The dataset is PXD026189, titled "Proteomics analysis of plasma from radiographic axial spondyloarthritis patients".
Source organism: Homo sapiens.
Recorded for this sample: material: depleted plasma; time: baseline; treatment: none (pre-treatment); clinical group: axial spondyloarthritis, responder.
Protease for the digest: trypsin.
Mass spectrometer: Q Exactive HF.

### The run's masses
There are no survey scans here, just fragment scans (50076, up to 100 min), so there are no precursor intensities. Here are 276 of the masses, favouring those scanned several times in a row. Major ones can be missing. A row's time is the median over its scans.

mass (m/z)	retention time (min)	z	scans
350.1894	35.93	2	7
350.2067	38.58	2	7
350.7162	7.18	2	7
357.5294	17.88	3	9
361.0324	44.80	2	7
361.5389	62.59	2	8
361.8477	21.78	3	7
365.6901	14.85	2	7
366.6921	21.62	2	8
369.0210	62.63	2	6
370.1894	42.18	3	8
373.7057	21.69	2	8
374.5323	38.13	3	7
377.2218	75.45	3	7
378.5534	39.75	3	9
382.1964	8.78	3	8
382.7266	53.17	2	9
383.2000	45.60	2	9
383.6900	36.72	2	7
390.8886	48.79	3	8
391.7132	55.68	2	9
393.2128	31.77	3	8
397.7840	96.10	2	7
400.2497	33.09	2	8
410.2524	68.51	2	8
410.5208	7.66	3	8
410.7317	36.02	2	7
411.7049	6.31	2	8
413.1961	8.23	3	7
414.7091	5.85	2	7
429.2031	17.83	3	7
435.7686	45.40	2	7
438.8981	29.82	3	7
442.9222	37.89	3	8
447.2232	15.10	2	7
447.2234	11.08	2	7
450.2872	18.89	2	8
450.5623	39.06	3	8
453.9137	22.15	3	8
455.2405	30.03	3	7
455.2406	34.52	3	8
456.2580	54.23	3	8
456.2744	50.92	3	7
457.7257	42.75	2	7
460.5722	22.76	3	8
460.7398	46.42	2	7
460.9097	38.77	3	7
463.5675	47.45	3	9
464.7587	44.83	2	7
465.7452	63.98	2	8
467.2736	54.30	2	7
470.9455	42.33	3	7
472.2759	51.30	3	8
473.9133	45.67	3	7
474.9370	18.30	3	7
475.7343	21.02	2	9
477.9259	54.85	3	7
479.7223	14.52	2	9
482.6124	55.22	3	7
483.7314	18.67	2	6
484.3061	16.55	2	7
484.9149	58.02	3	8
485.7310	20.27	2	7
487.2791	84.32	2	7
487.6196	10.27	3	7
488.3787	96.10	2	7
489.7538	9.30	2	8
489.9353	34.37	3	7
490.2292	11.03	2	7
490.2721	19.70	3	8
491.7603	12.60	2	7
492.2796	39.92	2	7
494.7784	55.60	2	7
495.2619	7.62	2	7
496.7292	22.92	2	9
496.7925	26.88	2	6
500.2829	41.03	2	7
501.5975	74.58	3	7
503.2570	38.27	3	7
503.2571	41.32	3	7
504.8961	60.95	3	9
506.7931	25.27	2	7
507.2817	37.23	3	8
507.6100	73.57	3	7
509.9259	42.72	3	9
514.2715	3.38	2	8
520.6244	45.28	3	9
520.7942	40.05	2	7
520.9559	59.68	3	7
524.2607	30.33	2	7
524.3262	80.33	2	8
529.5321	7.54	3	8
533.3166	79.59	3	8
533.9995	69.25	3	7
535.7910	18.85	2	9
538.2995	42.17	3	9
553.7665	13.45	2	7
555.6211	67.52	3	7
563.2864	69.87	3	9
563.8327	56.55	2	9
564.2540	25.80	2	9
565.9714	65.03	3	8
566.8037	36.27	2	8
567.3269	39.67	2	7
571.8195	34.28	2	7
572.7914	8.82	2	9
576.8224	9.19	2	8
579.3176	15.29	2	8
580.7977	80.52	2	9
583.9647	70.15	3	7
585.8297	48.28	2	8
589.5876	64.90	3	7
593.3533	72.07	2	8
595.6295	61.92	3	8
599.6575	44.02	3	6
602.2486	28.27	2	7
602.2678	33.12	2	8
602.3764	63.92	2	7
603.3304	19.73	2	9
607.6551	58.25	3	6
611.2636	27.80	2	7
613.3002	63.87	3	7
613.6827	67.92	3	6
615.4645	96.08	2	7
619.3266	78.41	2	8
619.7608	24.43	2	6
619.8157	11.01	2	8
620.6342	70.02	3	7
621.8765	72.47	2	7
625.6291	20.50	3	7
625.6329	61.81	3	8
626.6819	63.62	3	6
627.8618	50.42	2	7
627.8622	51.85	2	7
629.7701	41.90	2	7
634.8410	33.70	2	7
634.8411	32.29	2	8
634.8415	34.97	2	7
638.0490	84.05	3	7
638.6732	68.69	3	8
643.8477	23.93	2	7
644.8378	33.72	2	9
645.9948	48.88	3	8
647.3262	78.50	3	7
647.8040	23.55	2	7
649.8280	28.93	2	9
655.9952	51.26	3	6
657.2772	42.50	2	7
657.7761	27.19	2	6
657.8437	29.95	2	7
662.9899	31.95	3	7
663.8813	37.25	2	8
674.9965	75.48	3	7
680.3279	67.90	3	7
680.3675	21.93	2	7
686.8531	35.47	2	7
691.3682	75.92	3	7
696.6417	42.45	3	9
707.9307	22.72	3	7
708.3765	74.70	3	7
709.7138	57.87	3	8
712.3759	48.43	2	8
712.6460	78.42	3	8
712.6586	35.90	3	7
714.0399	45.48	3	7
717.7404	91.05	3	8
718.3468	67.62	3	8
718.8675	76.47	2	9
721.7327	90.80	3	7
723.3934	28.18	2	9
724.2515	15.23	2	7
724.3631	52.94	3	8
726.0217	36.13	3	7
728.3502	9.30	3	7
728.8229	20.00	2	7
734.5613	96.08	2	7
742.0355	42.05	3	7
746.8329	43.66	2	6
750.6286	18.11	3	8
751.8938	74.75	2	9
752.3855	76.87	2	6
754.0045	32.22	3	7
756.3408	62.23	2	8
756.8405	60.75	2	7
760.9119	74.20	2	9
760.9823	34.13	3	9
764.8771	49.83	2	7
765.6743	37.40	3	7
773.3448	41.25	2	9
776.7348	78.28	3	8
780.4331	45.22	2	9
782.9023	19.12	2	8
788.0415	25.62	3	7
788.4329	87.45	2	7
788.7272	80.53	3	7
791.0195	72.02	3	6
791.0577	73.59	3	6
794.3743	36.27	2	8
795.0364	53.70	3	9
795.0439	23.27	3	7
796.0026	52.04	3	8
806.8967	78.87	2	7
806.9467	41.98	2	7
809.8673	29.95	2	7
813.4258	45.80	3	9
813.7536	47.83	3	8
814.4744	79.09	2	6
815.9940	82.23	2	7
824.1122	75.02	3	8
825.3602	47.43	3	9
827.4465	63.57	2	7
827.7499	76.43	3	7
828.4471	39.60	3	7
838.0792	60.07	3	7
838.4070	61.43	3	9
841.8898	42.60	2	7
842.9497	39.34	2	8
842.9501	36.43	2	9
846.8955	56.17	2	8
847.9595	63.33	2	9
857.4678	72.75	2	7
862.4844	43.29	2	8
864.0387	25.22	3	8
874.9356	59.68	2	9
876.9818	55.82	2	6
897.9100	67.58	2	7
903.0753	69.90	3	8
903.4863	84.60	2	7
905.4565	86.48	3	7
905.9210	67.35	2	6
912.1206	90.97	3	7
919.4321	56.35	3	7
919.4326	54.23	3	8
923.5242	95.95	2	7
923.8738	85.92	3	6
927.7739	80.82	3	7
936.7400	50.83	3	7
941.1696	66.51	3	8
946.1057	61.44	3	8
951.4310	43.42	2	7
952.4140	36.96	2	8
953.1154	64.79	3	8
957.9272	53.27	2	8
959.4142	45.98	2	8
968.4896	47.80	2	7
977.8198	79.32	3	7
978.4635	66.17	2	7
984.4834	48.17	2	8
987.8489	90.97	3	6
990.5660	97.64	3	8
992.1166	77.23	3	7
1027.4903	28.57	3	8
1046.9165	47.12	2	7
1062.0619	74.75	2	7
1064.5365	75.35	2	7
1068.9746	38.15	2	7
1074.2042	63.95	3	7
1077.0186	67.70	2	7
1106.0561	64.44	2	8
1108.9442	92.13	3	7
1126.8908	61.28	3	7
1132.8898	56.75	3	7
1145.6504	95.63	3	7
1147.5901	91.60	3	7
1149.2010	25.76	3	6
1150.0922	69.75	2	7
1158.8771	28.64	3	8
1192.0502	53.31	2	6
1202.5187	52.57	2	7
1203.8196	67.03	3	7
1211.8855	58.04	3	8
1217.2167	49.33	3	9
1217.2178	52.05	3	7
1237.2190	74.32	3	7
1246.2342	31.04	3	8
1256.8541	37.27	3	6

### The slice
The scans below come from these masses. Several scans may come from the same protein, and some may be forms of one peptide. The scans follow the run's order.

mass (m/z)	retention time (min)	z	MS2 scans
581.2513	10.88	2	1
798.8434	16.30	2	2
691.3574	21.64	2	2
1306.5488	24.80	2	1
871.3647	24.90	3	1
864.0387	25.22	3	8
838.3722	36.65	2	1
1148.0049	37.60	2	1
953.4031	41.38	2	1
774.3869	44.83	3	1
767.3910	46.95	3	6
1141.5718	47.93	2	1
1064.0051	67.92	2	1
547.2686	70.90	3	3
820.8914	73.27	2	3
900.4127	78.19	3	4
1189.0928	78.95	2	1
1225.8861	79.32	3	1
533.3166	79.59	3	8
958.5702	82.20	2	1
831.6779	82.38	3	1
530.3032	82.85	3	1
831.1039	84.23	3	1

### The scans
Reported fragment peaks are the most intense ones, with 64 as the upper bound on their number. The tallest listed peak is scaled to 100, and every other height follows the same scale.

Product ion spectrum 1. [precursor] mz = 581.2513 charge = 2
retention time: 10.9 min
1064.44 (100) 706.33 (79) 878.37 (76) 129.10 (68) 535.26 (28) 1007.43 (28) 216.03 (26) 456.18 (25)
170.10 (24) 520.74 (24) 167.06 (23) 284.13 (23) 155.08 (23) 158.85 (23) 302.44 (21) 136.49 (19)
Fragment matches: 535.26 -> y4 | 706.33 -> y6 +GN | 878.37 -> y8 +GD | 1007.43 -> y9 +E | 1064.44 -> y10 +G | 155.08 -> b2 +PG | 284.13 -> b3 +E | 456.18 -> b5 +GD
Best match: PGEGDGNC(cam)VTR (99%)
From: Ceruloplasmin (CP, P00450)

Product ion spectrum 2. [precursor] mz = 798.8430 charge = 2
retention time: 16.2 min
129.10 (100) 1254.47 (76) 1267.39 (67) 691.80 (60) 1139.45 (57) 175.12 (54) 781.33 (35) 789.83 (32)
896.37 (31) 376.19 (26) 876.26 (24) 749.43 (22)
Fragment matches: 175.12 -> y1 +R | 376.19 -> y3 +SN | 781.33 -> y6 +FQ(deam)E | 896.37 -> y7 +D | 1139.45 -> y9 +NE | 1254.47 -> y10 +D | 691.80 -> y11++ +K | 789.83 -> parent-H2O++
Best match: VDKDNEDFQ(deam)ESNR (65%) or VDKDNEDFQESN(deam)R (30%)
The site of the modification is ambiguous.
From: Ceruloplasmin (CP, P00450)

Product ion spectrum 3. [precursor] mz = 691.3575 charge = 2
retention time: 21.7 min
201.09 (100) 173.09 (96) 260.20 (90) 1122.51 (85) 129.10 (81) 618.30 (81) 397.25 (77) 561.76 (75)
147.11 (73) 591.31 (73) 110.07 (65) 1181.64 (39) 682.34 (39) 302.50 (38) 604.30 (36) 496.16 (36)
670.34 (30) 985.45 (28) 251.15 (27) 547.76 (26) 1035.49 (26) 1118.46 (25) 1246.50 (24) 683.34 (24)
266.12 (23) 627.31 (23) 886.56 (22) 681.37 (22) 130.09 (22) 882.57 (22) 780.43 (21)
Fragment matches: 147.11 -> y1 +K | 260.20 -> y2 +L | 397.25 -> y3 +H | 886.56 -> y7 | 1181.64 -> y10 +TGD(na) | 591.31 -> y10++ | 201.09 -> b2 +AE | 496.16 -> b5 +TGD(na) | 985.45 -> b9 | 1122.51 -> b10 +H | 561.76 -> b10++ | 618.30 -> b11++ +L | 129.10 -> y1-H2O | 130.09 -> y1-NH3 | 173.09 -> a2 | 682.34 -> parent-H2O++ | 251.15 -> int HL | 110.07 -> imm(H)
Best match: AETGDKVYVHLK with a sodium ion in place of a proton (+21.982 Da); the site is not settled (40%)
From: Ceruloplasmin (CP, P00450), if the peptide is right

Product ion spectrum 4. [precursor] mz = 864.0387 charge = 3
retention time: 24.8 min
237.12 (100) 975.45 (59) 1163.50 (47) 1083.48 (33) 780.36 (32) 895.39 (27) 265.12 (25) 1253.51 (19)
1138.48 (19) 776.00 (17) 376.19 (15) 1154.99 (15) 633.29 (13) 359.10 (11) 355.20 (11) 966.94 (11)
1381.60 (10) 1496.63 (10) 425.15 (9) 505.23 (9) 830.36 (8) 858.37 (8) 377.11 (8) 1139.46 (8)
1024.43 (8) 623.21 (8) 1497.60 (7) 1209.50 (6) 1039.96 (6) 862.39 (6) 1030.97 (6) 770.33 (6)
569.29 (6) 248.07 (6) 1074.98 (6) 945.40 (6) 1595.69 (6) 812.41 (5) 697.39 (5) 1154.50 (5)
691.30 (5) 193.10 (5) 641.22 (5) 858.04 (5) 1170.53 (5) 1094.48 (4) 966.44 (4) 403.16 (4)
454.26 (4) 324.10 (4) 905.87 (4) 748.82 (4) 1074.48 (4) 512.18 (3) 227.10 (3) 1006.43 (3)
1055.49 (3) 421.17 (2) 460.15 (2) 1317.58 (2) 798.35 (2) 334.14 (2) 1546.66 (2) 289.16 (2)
Fragment matches: 289.16 -> y2 +NR | 376.19 -> y3 +S | 505.23 -> y4 +E | 633.29 -> y5 +Q | 780.36 -> y6 +F | 895.39 -> y7 +D | 1024.43 -> y8 +E | 1138.48 -> y9 +N | 1253.51 -> y10 +D | 1381.60 -> y11 +K | 691.30 -> y11++ | 1496.63 -> y12 +D | 748.82 -> y12++ | 1595.69 -> y13 +V | 798.35 -> y13++ | 862.39 -> y14++ +K | 975.45 -> y16++ +PE | 1039.96 -> y17++ +E | 1083.48 -> y18++ +S | 1163.50 -> y19++ +C(cam) | 776.00 -> y19+++ | 830.36 -> y20+++ +Y | 265.12 -> b2 +TY | 425.15 -> b3 +C(cam) | 512.18 -> b4 +S | 641.22 -> b5 +E | 1094.48 -> b9 | 1209.50 -> b10 +D | 905.87 -> b15++ | 1006.43 -> y8-H2O | 966.44 -> y16-H2O++ | 966.94 -> y16-NH3++ | 1030.97 -> y17-H2O++ | 1074.48 -> y18-H2O++ | 1074.98 -> y18-NH3++ | 1154.50 -> y19-H2O++ | 1154.99 -> y19-NH3++ | 623.21 -> b5-H2O | 237.12 -> a2 | 858.04 -> parent-H2O+++ | 858.37 -> parent-NH3+++ | 227.10 -> int EP | 248.07 -> int C(cam)S | 324.10 -> int YC(cam) | 355.20 -> int PEK | 359.10 -> int C(cam)SE-H2O | 377.11 -> int C(cam)SE | 454.26 -> int PEKV | 569.29 -> int PEKVD | 697.39 -> int PEKVDK
Best match: TYC(cam)SEPEKVDKDNEDFQESNR (99%)
From: Ceruloplasmin (CP, P00450)

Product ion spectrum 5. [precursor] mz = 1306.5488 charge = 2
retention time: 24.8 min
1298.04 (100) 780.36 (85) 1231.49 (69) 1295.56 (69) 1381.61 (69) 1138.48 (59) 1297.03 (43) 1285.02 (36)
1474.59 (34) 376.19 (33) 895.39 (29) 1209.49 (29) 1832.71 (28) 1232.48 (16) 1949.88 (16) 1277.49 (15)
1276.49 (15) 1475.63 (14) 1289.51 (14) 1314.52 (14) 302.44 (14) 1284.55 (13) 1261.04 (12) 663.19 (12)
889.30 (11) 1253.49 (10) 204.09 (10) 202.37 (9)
Fragment matches: 376.19 -> y3 +SNR | 780.36 -> y6 +FQE | 895.39 -> y7 +D | 1138.48 -> y9 +NE | 1253.49 -> y10 +D | 1381.61 -> y11 +K | 1949.88 -> y16 | 663.19 -> b5 | 889.30 -> b7 +PE | 1231.49 -> b10 +KVD | 1474.59 -> b12 +KD | 1832.71 -> b15 +NED | 1298.04 -> parent-NH3++
Best match: TYC(cam)SEPEKVDKDNEDFQESNR with a sodium ion in place of a proton (+21.982 Da); the site is not settled (40%)
From: Ceruloplasmin (CP, P00450), if the peptide is right

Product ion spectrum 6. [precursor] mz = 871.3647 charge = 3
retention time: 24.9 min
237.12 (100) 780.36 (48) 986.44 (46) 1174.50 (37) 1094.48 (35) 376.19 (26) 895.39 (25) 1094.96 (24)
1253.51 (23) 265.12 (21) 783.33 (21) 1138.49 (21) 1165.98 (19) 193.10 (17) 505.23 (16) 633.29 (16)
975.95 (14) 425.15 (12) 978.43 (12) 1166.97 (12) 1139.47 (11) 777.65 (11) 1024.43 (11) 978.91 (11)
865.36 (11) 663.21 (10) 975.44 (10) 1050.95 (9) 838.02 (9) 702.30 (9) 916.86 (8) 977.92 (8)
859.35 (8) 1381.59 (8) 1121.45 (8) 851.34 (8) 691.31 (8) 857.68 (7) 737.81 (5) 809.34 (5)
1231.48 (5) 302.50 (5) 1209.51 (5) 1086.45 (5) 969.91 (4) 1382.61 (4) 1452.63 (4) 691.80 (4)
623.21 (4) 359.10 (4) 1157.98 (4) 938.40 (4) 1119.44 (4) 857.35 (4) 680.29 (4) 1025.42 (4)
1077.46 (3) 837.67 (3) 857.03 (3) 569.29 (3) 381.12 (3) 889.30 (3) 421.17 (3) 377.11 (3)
Relative to scan 4, this peptide measures about 21.98 Da heavier. The peaks in common include scan 4's y6, y7, y8, y9, y10, y11, y11++ and y16++. Moved by the same mass, divided by the ion's charge: that scan's b5 to 663.21, b10 to 1231.48, b15++ to 916.86, y17++ to 1050.95, y18++ to 1094.48.
Fragment matches: 376.19 -> y3 +SNR | 505.23 -> y4 +E | 633.29 -> y5 +Q | 780.36 -> y6 +F | 895.39 -> y7 +D | 1024.43 -> y8 +E | 1138.49 -> y9 +N | 1253.51 -> y10 +D | 1381.59 -> y11 +K | 691.31 -> y11++ | 975.44 -> y16++ | 1050.95 -> y17++ +E(na) | 1094.48 -> y18++ +S | 1174.50 -> y19++ +C(cam) | 783.33 -> y19+++ | 265.12 -> b2 +TY | 425.15 -> b3 +C(cam) | 663.21 -> b5 +SE(na) | 889.30 -> b7 +PE | 1231.48 -> b10 +KVD | 680.29 -> b11++ +K | 737.81 -> b12++ +D | 859.35 -> b14++ +NE | 916.86 -> b15++ +D | 1121.45 -> y9-NH3 | 1165.98 -> y19-NH3++ | 237.12 -> a2 | 865.36 -> parent-H2O+++ | 569.29 -> int PEKVD
Best match: TYC(cam)SEPEKVDKDNEDFQESNR, carrying a sodium ion in place of a proton (+21.982 Da) at an undetermined site (90%)
From: Ceruloplasmin (CP, P00450)

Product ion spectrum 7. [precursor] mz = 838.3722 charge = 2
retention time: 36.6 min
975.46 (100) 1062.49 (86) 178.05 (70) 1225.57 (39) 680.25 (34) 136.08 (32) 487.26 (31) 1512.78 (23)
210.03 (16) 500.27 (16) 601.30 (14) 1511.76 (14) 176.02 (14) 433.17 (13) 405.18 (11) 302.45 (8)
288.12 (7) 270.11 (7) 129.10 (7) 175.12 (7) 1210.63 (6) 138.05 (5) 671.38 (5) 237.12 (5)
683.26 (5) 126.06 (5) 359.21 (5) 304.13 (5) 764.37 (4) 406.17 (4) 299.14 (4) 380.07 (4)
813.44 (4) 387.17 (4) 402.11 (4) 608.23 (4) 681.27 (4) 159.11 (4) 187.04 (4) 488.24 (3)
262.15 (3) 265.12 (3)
Fragment matches: 175.12 -> y1 +R | 262.15 -> y2 +S | 487.26 -> y4 +PQ | 601.30 -> y5 +N | 764.37 -> y6 +Y | 975.46 -> y8 +PN | 488.24 -> y8++ | 1062.49 -> y9 +S | 1225.57 -> y10 +Y | 288.12 -> b3 +EGT | 270.11 -> b3-H2O | 433.17 -> b4-H2O | 683.26 -> b6-H2O | 237.12 -> int TY-CO | 265.12 -> int TY | 299.14 -> int SPN | 136.08 -> imm(Y)
Best match: EGTYYSPNYNPQSR (99%)
From: Ceruloplasmin (CP, P00450)

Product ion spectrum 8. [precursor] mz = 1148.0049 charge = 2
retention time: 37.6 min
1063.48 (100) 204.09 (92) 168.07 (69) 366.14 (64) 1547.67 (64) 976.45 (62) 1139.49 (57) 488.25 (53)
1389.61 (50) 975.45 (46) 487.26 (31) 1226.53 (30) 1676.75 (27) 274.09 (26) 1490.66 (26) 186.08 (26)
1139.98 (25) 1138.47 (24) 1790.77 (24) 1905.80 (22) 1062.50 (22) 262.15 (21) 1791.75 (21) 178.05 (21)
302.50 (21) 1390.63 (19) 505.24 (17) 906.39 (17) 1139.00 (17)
Fragment matches: 262.15 -> y2 +SR | 488.25 -> y4 +PQ(deam) | 976.45 -> y8 | 1063.48 -> y9 +S | 1226.53 -> y10 +Y | 1389.61 -> y11 +Y | 1490.66 -> y12 +T | 1547.67 -> y13 +G | 1676.75 -> y14 +E | 1790.77 -> y15 +N | 1905.80 -> y16 +N(deam) | 505.24 -> b4 | 906.39 -> b8 | 1139.00 -> parent-H2O++ | 1139.49 -> parent-NH3++
Best match: FNKN(deam)NEGTYYSPNYNPQ(deam)SR (60%) or FNKNN(deam)EGTYYSPNYNPQ(deam)SR (15%) or FN(deam)KNNEGTYYSPNYNPQ(deam)SR (10%) or FNKN(deam)NEGTYYSPN(deam)YNPQSR (5%)
The site of the modification is ambiguous.
From: Ceruloplasmin (CP, P00450)

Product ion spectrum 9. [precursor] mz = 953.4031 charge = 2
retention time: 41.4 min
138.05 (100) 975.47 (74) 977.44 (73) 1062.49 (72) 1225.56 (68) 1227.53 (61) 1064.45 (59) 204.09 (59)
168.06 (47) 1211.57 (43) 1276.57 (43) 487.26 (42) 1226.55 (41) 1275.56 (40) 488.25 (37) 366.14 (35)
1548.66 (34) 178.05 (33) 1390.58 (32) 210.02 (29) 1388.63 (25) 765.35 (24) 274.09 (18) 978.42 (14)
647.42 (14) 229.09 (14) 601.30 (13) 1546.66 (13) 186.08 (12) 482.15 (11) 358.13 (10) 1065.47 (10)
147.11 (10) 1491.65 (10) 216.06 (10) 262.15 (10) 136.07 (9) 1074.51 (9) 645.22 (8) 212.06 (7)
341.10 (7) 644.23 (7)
Fragment matches: 262.15 -> y2 +SR | 487.26 -> y4 +PQ | 765.35 -> y6 +YN(deam) | 977.44 -> y8 +PN(deam) | 1227.53 -> y10 +YS | 1390.58 -> y11 +Y | 1491.65 -> y12 +T | 1548.66 -> y13 +G | 229.09 -> b2 +NN | 358.13 -> b3 +E | 212.06 -> b2-NH3 | 136.07 -> imm(Y)
Best match: NNEGTYYSPN(deam)YN(deam)PQSR (60%) or NNEGTYYSPN(deam)YNPQ(deam)SR (35%)
The site of the modification is ambiguous.
From: Ceruloplasmin (CP, P00450)

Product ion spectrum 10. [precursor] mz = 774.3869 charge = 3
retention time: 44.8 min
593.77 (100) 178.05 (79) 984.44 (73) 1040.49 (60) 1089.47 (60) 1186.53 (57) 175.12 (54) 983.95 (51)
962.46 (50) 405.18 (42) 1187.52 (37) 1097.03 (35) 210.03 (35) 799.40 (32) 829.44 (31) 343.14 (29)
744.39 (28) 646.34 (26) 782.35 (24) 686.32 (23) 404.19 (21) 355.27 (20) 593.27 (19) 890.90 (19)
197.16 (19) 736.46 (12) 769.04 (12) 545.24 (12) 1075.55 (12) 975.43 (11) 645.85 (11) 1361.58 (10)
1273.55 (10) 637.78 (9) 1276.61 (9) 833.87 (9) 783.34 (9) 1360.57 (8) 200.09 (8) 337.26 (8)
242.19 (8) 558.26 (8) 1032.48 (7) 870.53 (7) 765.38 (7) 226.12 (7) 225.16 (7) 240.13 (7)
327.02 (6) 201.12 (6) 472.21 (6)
Fragment matches: 175.12 -> y1 +R | 558.26 -> y5 | 686.32 -> y6 +Q | 799.40 -> y7 +L | 962.46 -> y8 +Y | 1075.55 -> y9 +I | 1276.61 -> y11 +SN | 890.90 -> y15++ | 983.95 -> y17++ +SV | 1040.49 -> y18++ +I | 1097.03 -> y19++ +L | 242.19 -> b2 +KL | 355.27 -> b3 +I | 975.43 -> y17-NH3++ | 225.16 -> b2-NH3 | 337.26 -> b3-H2O
Best match: KLISVDTEHSNIYLQNGPDR, carrying a sodium ion in place of a proton (+21.982 Da) at an undetermined site (90%)
From: Ceruloplasmin (CP, P00450)

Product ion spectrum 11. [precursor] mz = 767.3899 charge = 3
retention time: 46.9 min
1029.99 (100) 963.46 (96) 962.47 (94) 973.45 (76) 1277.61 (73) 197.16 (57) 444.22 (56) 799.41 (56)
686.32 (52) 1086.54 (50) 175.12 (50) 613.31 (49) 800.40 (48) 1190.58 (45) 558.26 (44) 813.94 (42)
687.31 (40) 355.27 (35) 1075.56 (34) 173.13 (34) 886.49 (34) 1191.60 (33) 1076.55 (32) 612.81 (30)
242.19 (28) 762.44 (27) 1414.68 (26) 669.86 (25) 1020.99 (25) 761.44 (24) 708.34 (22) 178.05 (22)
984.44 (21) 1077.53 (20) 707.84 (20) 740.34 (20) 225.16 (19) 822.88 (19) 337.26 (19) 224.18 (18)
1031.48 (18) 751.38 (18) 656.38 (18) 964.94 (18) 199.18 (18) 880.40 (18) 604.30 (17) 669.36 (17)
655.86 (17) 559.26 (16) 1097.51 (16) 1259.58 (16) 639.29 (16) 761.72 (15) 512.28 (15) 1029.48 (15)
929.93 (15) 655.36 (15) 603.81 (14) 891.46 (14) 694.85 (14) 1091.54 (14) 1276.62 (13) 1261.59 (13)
Against scan 10, this peptide measures about 20.99 Da lighter. Recurring here: scan 10's b2, b3, y1, y5, y6, y7, y8 and y9. Moved by the same mass, divided by the ion's charge: scan 10's y15++ to 880.40, y17++ to 973.45, y18++ to 1029.99, y19++ to 1086.54.
Fragment matches: 175.12 -> y1 +R | 444.22 -> y4 +GPD | 558.26 -> y5 +N | 686.32 -> y6 +Q | 799.41 -> y7 +L | 962.47 -> y8 +Y | 1075.56 -> y9 +I | 1190.58 -> y10 +N(deam) | 1277.61 -> y11 +S | 1414.68 -> y12 +H | 707.84 -> y12++ | 822.88 -> y14++ +TE | 880.40 -> y15++ +D | 929.93 -> y16++ +V | 973.45 -> y17++ +S | 1029.99 -> y18++ +I | 1086.54 -> y19++ +L | 242.19 -> b2 +KL | 355.27 -> b3 +I | 886.49 -> b8 | 512.28 -> b9++ +H | 613.31 -> b11++ +SN(deam) | 669.86 -> b12++ +I | 751.38 -> b13++ +Y | 964.94 -> y17-NH3++ | 1020.99 -> y18-H2O++ | 1077.53 -> y19-H2O++ | 224.18 -> b2-H2O | 225.16 -> b2-NH3 | 337.26 -> b3-H2O | 604.30 -> b11-H2O++ | 761.72 -> parent-NH3+++ | 708.34 -> y12++ isotope
Best match: KLISVDTEHSN(deam)IYLQNGPDR (95%)
From: Ceruloplasmin (CP, P00450)

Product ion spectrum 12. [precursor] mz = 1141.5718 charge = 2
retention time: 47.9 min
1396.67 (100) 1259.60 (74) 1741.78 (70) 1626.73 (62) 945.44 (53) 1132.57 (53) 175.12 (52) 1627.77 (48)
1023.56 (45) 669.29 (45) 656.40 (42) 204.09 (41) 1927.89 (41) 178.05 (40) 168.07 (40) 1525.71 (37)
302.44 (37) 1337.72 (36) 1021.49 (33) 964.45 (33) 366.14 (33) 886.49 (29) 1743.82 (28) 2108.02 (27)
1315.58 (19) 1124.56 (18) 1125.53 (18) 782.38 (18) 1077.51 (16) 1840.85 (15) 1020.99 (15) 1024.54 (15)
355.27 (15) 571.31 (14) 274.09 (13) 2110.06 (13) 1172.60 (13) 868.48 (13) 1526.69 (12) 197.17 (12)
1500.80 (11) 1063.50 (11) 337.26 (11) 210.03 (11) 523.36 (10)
Fragment matches: 175.12 -> y1 +R | 669.29 -> y6 | 782.38 -> y7 +L | 945.44 -> y8 +Y | 1259.60 -> y11 +SNI | 1396.67 -> y12 +H | 1525.71 -> y13 +E | 1626.73 -> y14 +T | 1741.78 -> y15 +D | 1840.85 -> y16 +V | 1927.89 -> y17 +S | 964.45 -> y17++ | 1020.99 -> y18++ +I | 1077.51 -> y19++ +L | 355.27 -> b3 +KLI | 656.40 -> b6 +SVD | 886.49 -> b8 +TE | 1023.56 -> b9 +H | 1337.72 -> b12 +SNI | 2108.02 -> b19 | 337.26 -> b3-H2O | 523.36 -> b5-H2O | 868.48 -> b8-H2O | 1132.57 -> parent-H2O++ | 1021.49 -> y18++ isotope
Best match: KLISVDTEHSNIYLQN(-nh3)GPDR (40%) or KLISVDTEHSNIYLQ(-nh3)NGPDR (30%)
The site of the modification is ambiguous.
From: Ceruloplasmin (CP, P00450), if the peptide is right

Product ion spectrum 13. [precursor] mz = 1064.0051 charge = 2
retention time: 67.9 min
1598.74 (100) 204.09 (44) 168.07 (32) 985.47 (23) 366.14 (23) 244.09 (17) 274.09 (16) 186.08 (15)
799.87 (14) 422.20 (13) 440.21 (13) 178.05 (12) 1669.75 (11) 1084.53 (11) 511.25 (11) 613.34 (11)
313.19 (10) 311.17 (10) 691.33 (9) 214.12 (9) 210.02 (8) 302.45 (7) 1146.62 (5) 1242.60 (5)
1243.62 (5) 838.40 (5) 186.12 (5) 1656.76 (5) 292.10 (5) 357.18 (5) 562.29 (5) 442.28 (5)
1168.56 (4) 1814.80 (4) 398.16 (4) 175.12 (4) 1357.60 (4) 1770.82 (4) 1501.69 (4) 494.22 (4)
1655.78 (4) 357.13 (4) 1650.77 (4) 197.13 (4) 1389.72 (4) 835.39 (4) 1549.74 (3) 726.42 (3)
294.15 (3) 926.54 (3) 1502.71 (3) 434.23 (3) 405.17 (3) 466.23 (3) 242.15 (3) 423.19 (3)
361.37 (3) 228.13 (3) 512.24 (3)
Fragment matches: 175.12 -> y1 +R | 434.23 -> y4 +GTT | 562.29 -> y5 +Q | 691.33 -> y6 +E | 838.40 -> y7 +F | 985.47 -> y8 +F | 1084.53 -> y9 +V | 1242.60 -> y11 +SA | 1501.69 -> y14 +GSD | 1598.74 -> y15 +P | 799.87 -> y15++ | 1669.75 -> y16 +A | 835.39 -> y16++ | 1770.82 -> y17 +T | 244.09 -> b2 +EN | 357.18 -> b3 +L | 440.21 -> b4-H2O | 511.25 -> b5-H2O | 512.24 -> b5-NH3 | 228.13 -> int NL | 405.17 -> int FEQ
Best match: ENLTAPGSDSAVFFEQGTTR (99%)
From: Ceruloplasmin (CP, P00450)
Likely also present: NVVYTC(cam)NEGYSLIGNPVAR [z=2] - 214.12 -> b2 | 313.19 -> b3 | 442.28 -> y4 | 613.34 -> y6 | 726.42 -> y7 | 926.54 -> y9 | 1146.62 -> y11 | 1549.74 -> y14

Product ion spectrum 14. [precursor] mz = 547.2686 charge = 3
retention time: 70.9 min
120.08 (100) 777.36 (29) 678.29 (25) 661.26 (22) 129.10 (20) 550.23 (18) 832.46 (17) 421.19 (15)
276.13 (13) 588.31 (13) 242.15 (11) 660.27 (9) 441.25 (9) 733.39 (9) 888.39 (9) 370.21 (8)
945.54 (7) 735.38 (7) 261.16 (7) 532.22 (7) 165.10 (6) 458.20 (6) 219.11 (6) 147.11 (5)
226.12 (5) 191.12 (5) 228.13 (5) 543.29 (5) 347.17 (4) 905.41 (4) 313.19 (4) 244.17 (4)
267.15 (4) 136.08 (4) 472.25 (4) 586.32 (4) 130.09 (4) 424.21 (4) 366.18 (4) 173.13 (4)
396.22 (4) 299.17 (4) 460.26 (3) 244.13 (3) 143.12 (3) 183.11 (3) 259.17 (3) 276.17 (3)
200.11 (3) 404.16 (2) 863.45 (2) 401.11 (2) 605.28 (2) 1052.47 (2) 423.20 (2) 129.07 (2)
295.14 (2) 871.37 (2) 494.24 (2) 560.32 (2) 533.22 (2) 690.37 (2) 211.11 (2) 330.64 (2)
Fragment matches: 147.11 -> y1 +K | 261.16 -> y2 +N | 421.19 -> y3 +C(cam) | 550.23 -> y4 +E | 678.29 -> y5 +Q | 777.36 -> y6 +V | 905.41 -> y7 +Q | 1052.47 -> y8 +F | 129.07 -> b2 +AG | 242.15 -> b3 +L | 370.21 -> b4 +Q | 441.25 -> b5 +A | 588.31 -> b6 +F | 735.38 -> b7 +F | 863.45 -> b8 +Q | 129.10 -> y1-H2O | 130.09 -> y1-NH3 | 244.13 -> y2-NH3 | 404.16 -> y3-NH3 | 660.27 -> y5-H2O | 661.26 -> y5-NH3 | 330.64 -> y5-H2O++ | 888.39 -> y7-NH3 | 560.32 -> a6 | 191.12 -> int AF-CO | 219.11 -> int AF | 228.13 -> int QV | 276.13 -> int FQ | 299.17 -> int GLQ | 313.19 -> int LQA | 347.17 -> int QAF | 366.18 -> int AFF | 460.26 -> int LQAF | 494.24 -> int QAFF | 120.08 -> imm(F)
Best match: AGLQAFFQVQEC(cam)NK (99%)
From: Ceruloplasmin (CP, P00450)

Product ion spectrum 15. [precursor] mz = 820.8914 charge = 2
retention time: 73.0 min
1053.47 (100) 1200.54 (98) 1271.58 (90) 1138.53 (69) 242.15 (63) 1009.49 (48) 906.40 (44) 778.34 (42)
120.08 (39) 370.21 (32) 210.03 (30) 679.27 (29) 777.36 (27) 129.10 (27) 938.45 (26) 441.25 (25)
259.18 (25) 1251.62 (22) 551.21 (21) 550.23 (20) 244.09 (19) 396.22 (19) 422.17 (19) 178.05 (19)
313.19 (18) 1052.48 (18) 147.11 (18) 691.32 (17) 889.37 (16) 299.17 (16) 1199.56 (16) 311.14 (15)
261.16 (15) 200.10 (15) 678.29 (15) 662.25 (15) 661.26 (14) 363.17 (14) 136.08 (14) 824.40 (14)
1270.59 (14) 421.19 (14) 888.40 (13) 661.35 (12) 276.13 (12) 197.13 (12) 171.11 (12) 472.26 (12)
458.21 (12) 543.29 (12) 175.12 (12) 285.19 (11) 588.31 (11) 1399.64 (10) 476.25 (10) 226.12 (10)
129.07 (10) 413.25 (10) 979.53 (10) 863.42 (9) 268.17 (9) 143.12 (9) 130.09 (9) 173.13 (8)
Fragment matches: 147.11 -> y1 +K | 261.16 -> y2 +N | 421.19 -> y3 +C(cam) | 550.23 -> y4 +E | 679.27 -> y5 +Q(deam) | 778.34 -> y6 +V | 906.40 -> y7 +Q | 1053.47 -> y8 +F | 1200.54 -> y9 +F | 1271.58 -> y10 +A | 1399.64 -> y11 +Q | 129.07 -> b2 +AG | 242.15 -> b3 +L | 370.21 -> b4 +Q | 441.25 -> b5 +A | 588.31 -> b6 +F | 129.10 -> y1-H2O | 130.09 -> y1-NH3 | 661.26 -> y5-H2O | 662.25 -> y5-NH3 | 889.37 -> y7-NH3 | 691.32 -> y11-H2O++ | 413.25 -> a5 | 143.12 -> int GL-CO | 171.11 -> int GL | 200.10 -> int QA | 276.13 -> int FQ | 299.17 -> int GLQ | 313.19 -> int LQA | 120.08 -> imm(F)
Best match: AGLQAFFQVQ(deam)EC(cam)NK (40%) or AGLQAFFQVQEC(cam)N(deam)K (40%) or AGLQAFFQ(deam)VQEC(cam)NK (15%)
The site of the modification is ambiguous.
From: Ceruloplasmin (CP, P00450)

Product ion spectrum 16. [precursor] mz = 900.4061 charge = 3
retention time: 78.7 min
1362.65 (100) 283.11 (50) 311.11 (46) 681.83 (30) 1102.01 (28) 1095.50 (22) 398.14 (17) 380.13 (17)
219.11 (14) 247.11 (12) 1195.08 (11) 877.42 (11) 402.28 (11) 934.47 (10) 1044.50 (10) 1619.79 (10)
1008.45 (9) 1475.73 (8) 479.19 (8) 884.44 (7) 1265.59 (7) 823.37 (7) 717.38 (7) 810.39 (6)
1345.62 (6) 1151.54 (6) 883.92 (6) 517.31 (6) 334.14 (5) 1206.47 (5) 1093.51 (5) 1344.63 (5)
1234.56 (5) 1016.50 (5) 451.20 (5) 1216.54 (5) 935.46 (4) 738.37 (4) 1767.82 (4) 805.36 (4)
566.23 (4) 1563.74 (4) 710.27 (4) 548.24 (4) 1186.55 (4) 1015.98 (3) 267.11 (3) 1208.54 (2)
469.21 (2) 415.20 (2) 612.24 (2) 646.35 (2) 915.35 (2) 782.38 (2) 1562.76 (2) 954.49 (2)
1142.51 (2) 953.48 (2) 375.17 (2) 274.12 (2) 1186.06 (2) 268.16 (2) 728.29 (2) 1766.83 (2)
Fragment matches: 402.28 -> y3 +RVK | 517.31 -> y4 +D | 646.35 -> y5 +E | 717.38 -> y6 +A | 877.42 -> y7 +C(cam) | 1008.45 -> y8 +M | 1095.50 -> y9 +S | 548.24 -> y9++ | 1265.59 -> y11 +GL | 1362.65 -> y12 +P | 681.83 -> y12++ | 1475.73 -> y13 +L | 738.37 -> y13++ | 1562.76 -> y14 +S | 1619.79 -> y15 +G | 810.39 -> y15++ | 1766.83 -> y16 +F | 883.92 -> y16++ | 934.47 -> y17++ +T | 1015.98 -> y18++ +Y | 1044.50 -> y19++ +G | 1102.01 -> y20++ +N(deam) | 1151.54 -> y21++ +V | 1195.08 -> y22++ +S | 311.11 -> b2 +M(ox)Y | 398.14 -> b3 +S | 612.24 -> b5 +VN(deam) | 1344.63 -> y12-H2O | 1345.62 -> y12-NH3 | 1093.51 -> y20-NH3++ | 1186.06 -> y22-H2O++ | 1186.55 -> y22-NH3++ | 247.11 -> b2-CH4SO | 334.14 -> b3-CH4SO | 380.13 -> b3-H2O | 479.19 -> b4-H2O | 915.35 -> b8-H2O | 1206.47 -> b11-H2O | 283.11 -> a2 | 268.16 -> int LPG | 469.21 -> int GYTF
Best match: M(ox)YSVN(deam)GYTFGSLPGLSMC(cam)AEDRVK (99%)
From: Ceruloplasmin (CP, P00450)

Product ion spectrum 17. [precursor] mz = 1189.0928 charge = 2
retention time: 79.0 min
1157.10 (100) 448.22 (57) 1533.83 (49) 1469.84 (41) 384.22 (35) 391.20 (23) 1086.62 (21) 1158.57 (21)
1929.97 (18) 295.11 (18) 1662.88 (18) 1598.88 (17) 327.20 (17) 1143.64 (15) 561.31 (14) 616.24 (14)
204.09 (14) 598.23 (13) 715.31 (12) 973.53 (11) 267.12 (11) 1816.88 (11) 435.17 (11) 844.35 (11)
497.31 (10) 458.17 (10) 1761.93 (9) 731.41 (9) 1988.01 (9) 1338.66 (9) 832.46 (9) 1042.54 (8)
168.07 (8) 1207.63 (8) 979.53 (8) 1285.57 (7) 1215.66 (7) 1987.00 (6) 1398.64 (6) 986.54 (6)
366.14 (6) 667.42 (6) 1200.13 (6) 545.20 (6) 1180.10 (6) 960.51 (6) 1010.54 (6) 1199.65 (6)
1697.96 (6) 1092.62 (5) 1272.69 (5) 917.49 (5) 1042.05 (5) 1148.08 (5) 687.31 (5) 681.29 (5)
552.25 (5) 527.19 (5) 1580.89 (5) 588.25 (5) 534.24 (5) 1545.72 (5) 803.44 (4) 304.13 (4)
Fragment matches: 391.20 -> y3 +PM(ox)K | 448.22 -> y4 +G | 561.31 -> y5 +I | 731.41 -> y7 +GL | 832.46 -> y8 +T | 979.53 -> y9 +F | 1207.63 -> y11 +DI | 1533.83 -> y14 +PTK | 1662.88 -> y15 +E | 1761.93 -> y16 +V | 960.51 -> y18++ +SA | 1042.05 -> y19++ +Y | 295.11 -> b2 +MY | 458.17 -> b3 +Y | 545.20 -> b4 +S | 616.24 -> b5 +A | 715.31 -> b6 +V | 844.35 -> b7 +E | 1285.57 -> b11 | 1398.64 -> b12 +I | 1545.72 -> b13 +F | 1816.88 -> b16 +TGL | 1929.97 -> b17 +I | 1987.00 -> b18 +G | 327.20 -> y3-CH4SO | 384.22 -> y4-CH4SO | 497.31 -> y5-CH4SO | 667.42 -> y7-CH4SO | 1143.64 -> y11-CH4SO | 1469.84 -> y14-CH4SO | 1598.88 -> y15-CH4SO | 527.19 -> b4-H2O | 598.23 -> b5-H2O | 267.12 -> a2 | 687.31 -> a6 | 1180.10 -> parent-H2O++ | 1988.01 -> b18 isotope
Best match: MYYSAVEPTKDIFTGLIGPM(ox)K (99%)
From: Ceruloplasmin (CP, P00450)

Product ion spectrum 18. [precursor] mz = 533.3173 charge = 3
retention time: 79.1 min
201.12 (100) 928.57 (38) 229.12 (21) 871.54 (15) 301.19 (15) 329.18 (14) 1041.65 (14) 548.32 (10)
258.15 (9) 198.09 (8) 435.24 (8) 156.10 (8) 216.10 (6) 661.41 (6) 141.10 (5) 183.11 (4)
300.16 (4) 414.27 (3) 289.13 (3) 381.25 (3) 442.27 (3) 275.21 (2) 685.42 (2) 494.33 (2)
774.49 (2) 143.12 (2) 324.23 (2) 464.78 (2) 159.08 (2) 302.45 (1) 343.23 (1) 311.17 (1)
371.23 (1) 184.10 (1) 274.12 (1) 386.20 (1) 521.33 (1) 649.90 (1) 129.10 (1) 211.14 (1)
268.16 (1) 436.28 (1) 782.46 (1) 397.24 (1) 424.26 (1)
Fragment matches: 275.21 -> y2 +KK | 435.24 -> y3 +C(cam) | 548.32 -> y4 +I | 661.41 -> y5 +I | 774.49 -> y6 +L | 871.54 -> y7 +P | 436.28 -> y7++ | 928.57 -> y8 +G | 464.78 -> y8++ | 1041.65 -> y9 +I | 521.33 -> y9++ | 649.90 -> y12++ +SGL | 685.42 -> y13++ +A | 229.12 -> b2 +DI | 300.16 -> b3 +A | 129.10 -> y1-H2O | 201.12 -> a2 | 159.08 -> int AS | 198.09 -> int ASG-H2O | 211.14 -> int PL | 216.10 -> int ASG | 258.15 -> int SGL | 268.16 -> int IGP | 274.12 -> int IC(cam) | 289.13 -> int C(cam)K | 324.23 -> int PLI | 329.18 -> int IASG | 371.23 -> int SGLI | 381.25 -> int LIGP
Best match: DIASGLIGPLIIC(cam)KK (99%)
From: Ceruloplasmin (CP, P00450)

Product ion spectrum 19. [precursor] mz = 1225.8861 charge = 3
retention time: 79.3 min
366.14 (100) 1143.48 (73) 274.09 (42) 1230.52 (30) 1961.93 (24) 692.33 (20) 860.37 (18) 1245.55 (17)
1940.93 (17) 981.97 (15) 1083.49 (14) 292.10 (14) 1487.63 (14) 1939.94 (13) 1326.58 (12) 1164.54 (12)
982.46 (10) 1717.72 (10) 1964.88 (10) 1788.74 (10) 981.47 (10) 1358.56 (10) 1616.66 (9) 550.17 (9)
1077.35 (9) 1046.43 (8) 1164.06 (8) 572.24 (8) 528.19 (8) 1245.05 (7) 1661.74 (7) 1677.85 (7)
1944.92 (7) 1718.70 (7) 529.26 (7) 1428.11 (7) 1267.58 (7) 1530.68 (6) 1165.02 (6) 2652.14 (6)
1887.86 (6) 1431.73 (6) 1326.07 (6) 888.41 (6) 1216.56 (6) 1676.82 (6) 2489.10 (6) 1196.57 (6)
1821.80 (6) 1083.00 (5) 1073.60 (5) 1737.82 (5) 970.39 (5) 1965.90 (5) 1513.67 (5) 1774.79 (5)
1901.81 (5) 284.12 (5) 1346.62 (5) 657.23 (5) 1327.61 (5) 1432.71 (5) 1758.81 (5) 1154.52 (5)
Fragment matches: 860.37 -> y8 | 1046.43 -> y10 +GE | 1143.48 -> y11 +P | 572.24 -> y11++ | 1230.52 -> y12 +S | 1358.56 -> y13 +Q | 1487.63 -> y14 +E | 1616.66 -> y15 +E | 1717.72 -> y16 +T | 1788.74 -> y17 +A | 1901.81 -> y18 +L | 529.26 -> b5 | 692.33 -> b6 +Y | 1530.68 -> b13 | 1661.74 -> b14 +M | 1774.79 -> b15 +L | 1887.86 -> b16 +L | 1513.67 -> b13-NH3 | 1940.93 -> b17-H2O | 1428.11 -> b26-H2O++ | 284.12 -> int PGE
Best match: ADDKVYPGEQYTYMLLATEEQSPGEGD(-h2o)GNC(cam)VTR (25%) or ADDKVYPGEQYTYMLLATEEQSPGEGDGNC(cam)VT(-h2o)R (15%)
The site of the modification is ambiguous.
From: Ceruloplasmin (CP, P00450), if the peptide is right

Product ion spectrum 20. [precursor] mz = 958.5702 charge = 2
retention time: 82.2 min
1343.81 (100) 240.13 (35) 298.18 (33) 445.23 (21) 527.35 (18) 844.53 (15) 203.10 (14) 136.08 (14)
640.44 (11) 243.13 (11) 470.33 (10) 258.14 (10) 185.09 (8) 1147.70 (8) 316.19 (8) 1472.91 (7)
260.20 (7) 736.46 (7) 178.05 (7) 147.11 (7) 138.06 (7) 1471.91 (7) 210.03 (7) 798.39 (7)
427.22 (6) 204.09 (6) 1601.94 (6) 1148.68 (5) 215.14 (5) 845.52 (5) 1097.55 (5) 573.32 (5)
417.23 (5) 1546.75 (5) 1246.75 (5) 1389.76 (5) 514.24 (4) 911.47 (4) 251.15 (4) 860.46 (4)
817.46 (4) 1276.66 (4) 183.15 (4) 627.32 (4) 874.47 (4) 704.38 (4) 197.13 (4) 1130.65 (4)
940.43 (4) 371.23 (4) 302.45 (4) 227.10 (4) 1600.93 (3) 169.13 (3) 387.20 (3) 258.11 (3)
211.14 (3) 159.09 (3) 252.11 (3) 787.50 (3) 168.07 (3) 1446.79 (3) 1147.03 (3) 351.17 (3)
Fragment matches: 147.11 -> y1 +K | 260.20 -> y2 +I | 470.33 -> y4 +PI | 527.35 -> y5 +G | 640.44 -> y6 +L | 787.50 -> y7 +F | 844.53 -> y8 +G | 1246.75 -> y11 +VW(kyn)L | 1343.81 -> y12 +P | 1471.91 -> y13 +K | 736.46 -> y13++ | 1600.93 -> y14 +E | 203.10 -> b2 +TT | 316.19 -> b3 +I | 445.23 -> b4 +E | 573.32 -> b5 +K | 1389.76 -> b12 | 1446.79 -> b13 +G | 1130.65 -> y10-NH3 | 185.09 -> b2-H2O | 298.18 -> b3-H2O | 427.22 -> b4-H2O | 417.23 -> a4 | 169.13 -> int PV-CO | 183.15 -> int PI-CO | 197.13 -> int PV | 211.14 -> int PI | 215.14 -> int TI | 240.13 -> int EK-H2O | 243.13 -> int IE | 258.14 -> int EK | 371.23 -> int IEK | 387.20 -> int PVW(kyn) | 704.38 -> int PVW(kyn)LGF | 159.09 -> imm(W) | 1472.91 -> y13 isotope | 1601.94 -> y14 isotope
Best match: TTIEKPVW(kyn)LGFLGPIIK (90%)
From: Ceruloplasmin (CP, P00450)

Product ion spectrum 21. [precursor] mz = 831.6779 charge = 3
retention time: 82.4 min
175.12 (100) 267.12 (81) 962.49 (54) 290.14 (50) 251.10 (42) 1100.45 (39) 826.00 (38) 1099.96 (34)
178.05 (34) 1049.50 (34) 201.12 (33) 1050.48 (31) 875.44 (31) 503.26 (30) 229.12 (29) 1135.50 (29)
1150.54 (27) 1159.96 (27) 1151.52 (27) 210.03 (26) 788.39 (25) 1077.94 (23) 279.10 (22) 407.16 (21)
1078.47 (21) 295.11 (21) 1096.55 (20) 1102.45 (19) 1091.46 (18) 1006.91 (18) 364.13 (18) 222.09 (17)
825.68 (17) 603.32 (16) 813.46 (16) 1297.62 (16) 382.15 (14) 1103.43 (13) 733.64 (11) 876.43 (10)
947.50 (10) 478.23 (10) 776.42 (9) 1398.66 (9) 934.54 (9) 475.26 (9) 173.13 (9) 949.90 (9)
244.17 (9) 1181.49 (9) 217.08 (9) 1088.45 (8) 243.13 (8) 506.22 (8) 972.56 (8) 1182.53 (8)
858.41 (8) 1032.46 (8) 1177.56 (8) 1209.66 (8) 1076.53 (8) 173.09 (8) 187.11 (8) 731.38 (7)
Fragment matches: 175.12 -> y1 +R | 290.14 -> y2 +D | 1006.91 -> y18++ | 1099.96 -> y20++ +SV | 733.64 -> y20+++ | 1181.49 -> y21++ +Y | 295.11 -> b2 +MY | 382.15 -> b3 +S | 1091.46 -> y20-NH3++ | 364.13 -> b3-H2O | 1102.45 -> b10-H2O | 267.12 -> a2 | 825.68 -> parent-H2O+++ | 826.00 -> parent-NH3+++
Best match: MYSVNGYTFGSLPGLSMC(cam)AEDR and a calcium ion in place of two protons (+37.947 Da), position not fixed by the fragments (40%)
From: Ceruloplasmin (CP, P00450), if the peptide is right

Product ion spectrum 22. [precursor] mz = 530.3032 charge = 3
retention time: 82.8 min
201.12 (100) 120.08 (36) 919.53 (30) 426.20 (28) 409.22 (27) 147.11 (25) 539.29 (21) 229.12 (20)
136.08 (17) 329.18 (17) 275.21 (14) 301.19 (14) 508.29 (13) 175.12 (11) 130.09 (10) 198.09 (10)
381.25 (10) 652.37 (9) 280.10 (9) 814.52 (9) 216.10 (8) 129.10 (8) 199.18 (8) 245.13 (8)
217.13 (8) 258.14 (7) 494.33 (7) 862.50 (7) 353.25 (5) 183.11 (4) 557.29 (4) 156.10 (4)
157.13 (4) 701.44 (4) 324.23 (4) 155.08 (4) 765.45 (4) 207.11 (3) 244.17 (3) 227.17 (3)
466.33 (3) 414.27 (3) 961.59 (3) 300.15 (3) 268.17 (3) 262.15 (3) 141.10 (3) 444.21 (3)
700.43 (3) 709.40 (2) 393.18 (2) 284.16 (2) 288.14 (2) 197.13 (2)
Against scan 18, this peptide measures about 9.04 Da lighter. The peaks in common include that scan's b2, b3 and y2. Moved by the same mass: that scan's y3 to 426.20, y4 to 539.29, y5 to 652.37, y6 to 765.45, y7 to 862.50.
Fragment matches: 147.11 -> y1 +K | 275.21 -> y2 +K | 426.20 -> y3 +C(triox) | 539.29 -> y4 +I | 652.37 -> y5 +I | 765.45 -> y6 +L | 862.50 -> y7 +P | 919.53 -> y8 +G | 229.12 -> b2 +DI | 300.15 -> b3 +A | 444.21 -> b5 +SG | 557.29 -> b6 +L | 129.10 -> y1-H2O | 130.09 -> y1-NH3 | 201.12 -> a2 | 155.08 -> int GP | 198.09 -> int ASG-H2O | 199.18 -> int LI-CO | 216.10 -> int ASG | 227.17 -> int LI | 258.14 -> int SGL | 268.17 -> int IGP | 280.10 -> int C(triox)K | 324.23 -> int PLI | 329.18 -> int IASG | 381.25 -> int LIGP | 393.18 -> int IC(triox)K
Best match: DIASGLIGPLIIC(triox)KK (85%)
From: Ceruloplasmin (CP, P00450)

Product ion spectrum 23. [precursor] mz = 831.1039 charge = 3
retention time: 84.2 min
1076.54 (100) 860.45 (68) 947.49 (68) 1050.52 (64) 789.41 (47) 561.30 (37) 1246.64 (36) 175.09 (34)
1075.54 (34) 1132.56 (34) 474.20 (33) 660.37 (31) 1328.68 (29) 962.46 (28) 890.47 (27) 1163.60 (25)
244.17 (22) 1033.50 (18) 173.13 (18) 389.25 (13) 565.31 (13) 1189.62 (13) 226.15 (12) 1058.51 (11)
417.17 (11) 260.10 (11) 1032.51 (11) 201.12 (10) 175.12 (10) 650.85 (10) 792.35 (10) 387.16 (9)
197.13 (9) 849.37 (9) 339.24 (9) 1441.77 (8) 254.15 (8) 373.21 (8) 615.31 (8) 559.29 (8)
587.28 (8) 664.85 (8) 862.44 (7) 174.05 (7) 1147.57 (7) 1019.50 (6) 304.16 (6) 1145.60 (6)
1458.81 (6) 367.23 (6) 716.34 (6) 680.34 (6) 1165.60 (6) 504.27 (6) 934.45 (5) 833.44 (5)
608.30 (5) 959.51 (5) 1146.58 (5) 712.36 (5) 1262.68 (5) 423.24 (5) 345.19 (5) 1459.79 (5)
Fragment matches: 175.12 -> y1 +R | 389.25 -> y3 +TI | 504.27 -> y4 +D | 561.30 -> y5 +G | 660.37 -> y6 +V | 789.41 -> y7 +E | 860.45 -> y8 +A | 1050.52 -> y9 +W(kyn) | 1163.60 -> y10 +I | 1262.68 -> y11 +V | 792.35 -> b7 | 849.37 -> b8 +G | 962.46 -> b9 +I | 1075.54 -> b10 +L | 1132.56 -> b11 +G | 615.31 -> b12++ +P | 1328.68 -> b13 +V | 664.85 -> b13++ | 1441.77 -> b14 +I | 1032.51 -> y9-H2O | 1033.50 -> y9-NH3 | 1145.60 -> y10-H2O | 1146.58 -> y10-NH3 | 197.13 -> int PV | 254.15 -> int GPV | 304.16 -> int IW(kyn) | 367.23 -> int LGPV
Best match: GPEEEHLGILGPVIW(kyn)AEVGDTIR (90%)
From: Ceruloplasmin (CP, P00450)

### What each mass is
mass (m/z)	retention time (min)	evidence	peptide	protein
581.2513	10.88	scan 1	PGEGDGNC(cam)VTR	CP
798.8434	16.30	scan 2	VDKDNEDFQ(deam)ESNR (site uncertain)	CP
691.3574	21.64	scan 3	AETGDKVYVHLK + a sodium ion in place of a proton (+21.982 Da) (site open) (only a guess)	CP, if the peptide is right
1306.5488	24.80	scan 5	TYC(cam)SEPEKVDKDNEDFQESNR with a sodium ion in place of a proton (+21.982 Da); the site is not settled (only a guess)	CP, if the peptide is right
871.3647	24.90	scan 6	TYC(cam)SEPEKVDKDNEDFQESNR and a sodium ion in place of a proton (+21.982 Da), position not fixed by the fragments	CP
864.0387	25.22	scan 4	TYC(cam)SEPEKVDKDNEDFQESNR	CP
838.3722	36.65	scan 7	EGTYYSPNYNPQSR	CP
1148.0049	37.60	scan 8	FNKN(deam)NEGTYYSPNYNPQ(deam)SR (site uncertain)	CP
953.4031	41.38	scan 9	NNEGTYYSPN(deam)YN(deam)PQSR (site uncertain)	CP
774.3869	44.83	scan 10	KLISVDTEHSNIYLQNGPDR plus a sodium ion in place of a proton (+21.982 Da), site not determined	CP
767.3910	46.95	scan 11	KLISVDTEHSN(deam)IYLQNGPDR	CP
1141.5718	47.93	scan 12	KLISVDTEHSNIYLQN(-nh3)GPDR (only a guess)	CP, if the peptide is right
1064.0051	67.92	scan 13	ENLTAPGSDSAVFFEQGTTR	CP
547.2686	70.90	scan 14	AGLQAFFQVQEC(cam)NK	CP
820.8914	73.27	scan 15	AGLQAFFQVQ(deam)EC(cam)NK (site uncertain)	CP
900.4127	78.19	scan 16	M(ox)YSVN(deam)GYTFGSLPGLSMC(cam)AEDRVK	CP
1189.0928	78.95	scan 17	MYYSAVEPTKDIFTGLIGPM(ox)K	CP
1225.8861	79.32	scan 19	ADDKVYPGEQYTYMLLATEEQSPGEGD(-h2o)GNC(cam)VTR (only a guess)	CP, if the peptide is right
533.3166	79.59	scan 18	DIASGLIGPLIIC(cam)KK	CP
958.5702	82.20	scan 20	TTIEKPVW(kyn)LGFLGPIIK	CP
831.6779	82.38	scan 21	MYSVNGYTFGSLPGLSMC(cam)AEDR + a calcium ion in place of two protons (+37.947 Da) (site open) (only a guess)	CP, if the peptide is right
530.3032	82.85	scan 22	DIASGLIGPLIIC(triox)KK	CP
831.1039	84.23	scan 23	GPEEEHLGILGPVIW(kyn)AEVGDTIR	CP

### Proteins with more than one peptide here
- Scans 1, 2, 4, 6, 7, 8, 9, 10, 11, 13, 14, 15, 16, 17, 18, 20, 22 and 23: 14 peptides of Ceruloplasmin (CP, P00450). These scans cover residues 43-62, 82-98, 167-177, 188-202, 238-282, 346-359, 396-415, 440-462, 482-500 and 538-558 of its 1065 residues. Scans 3, 5, 12, 19 and 21 may belong here too.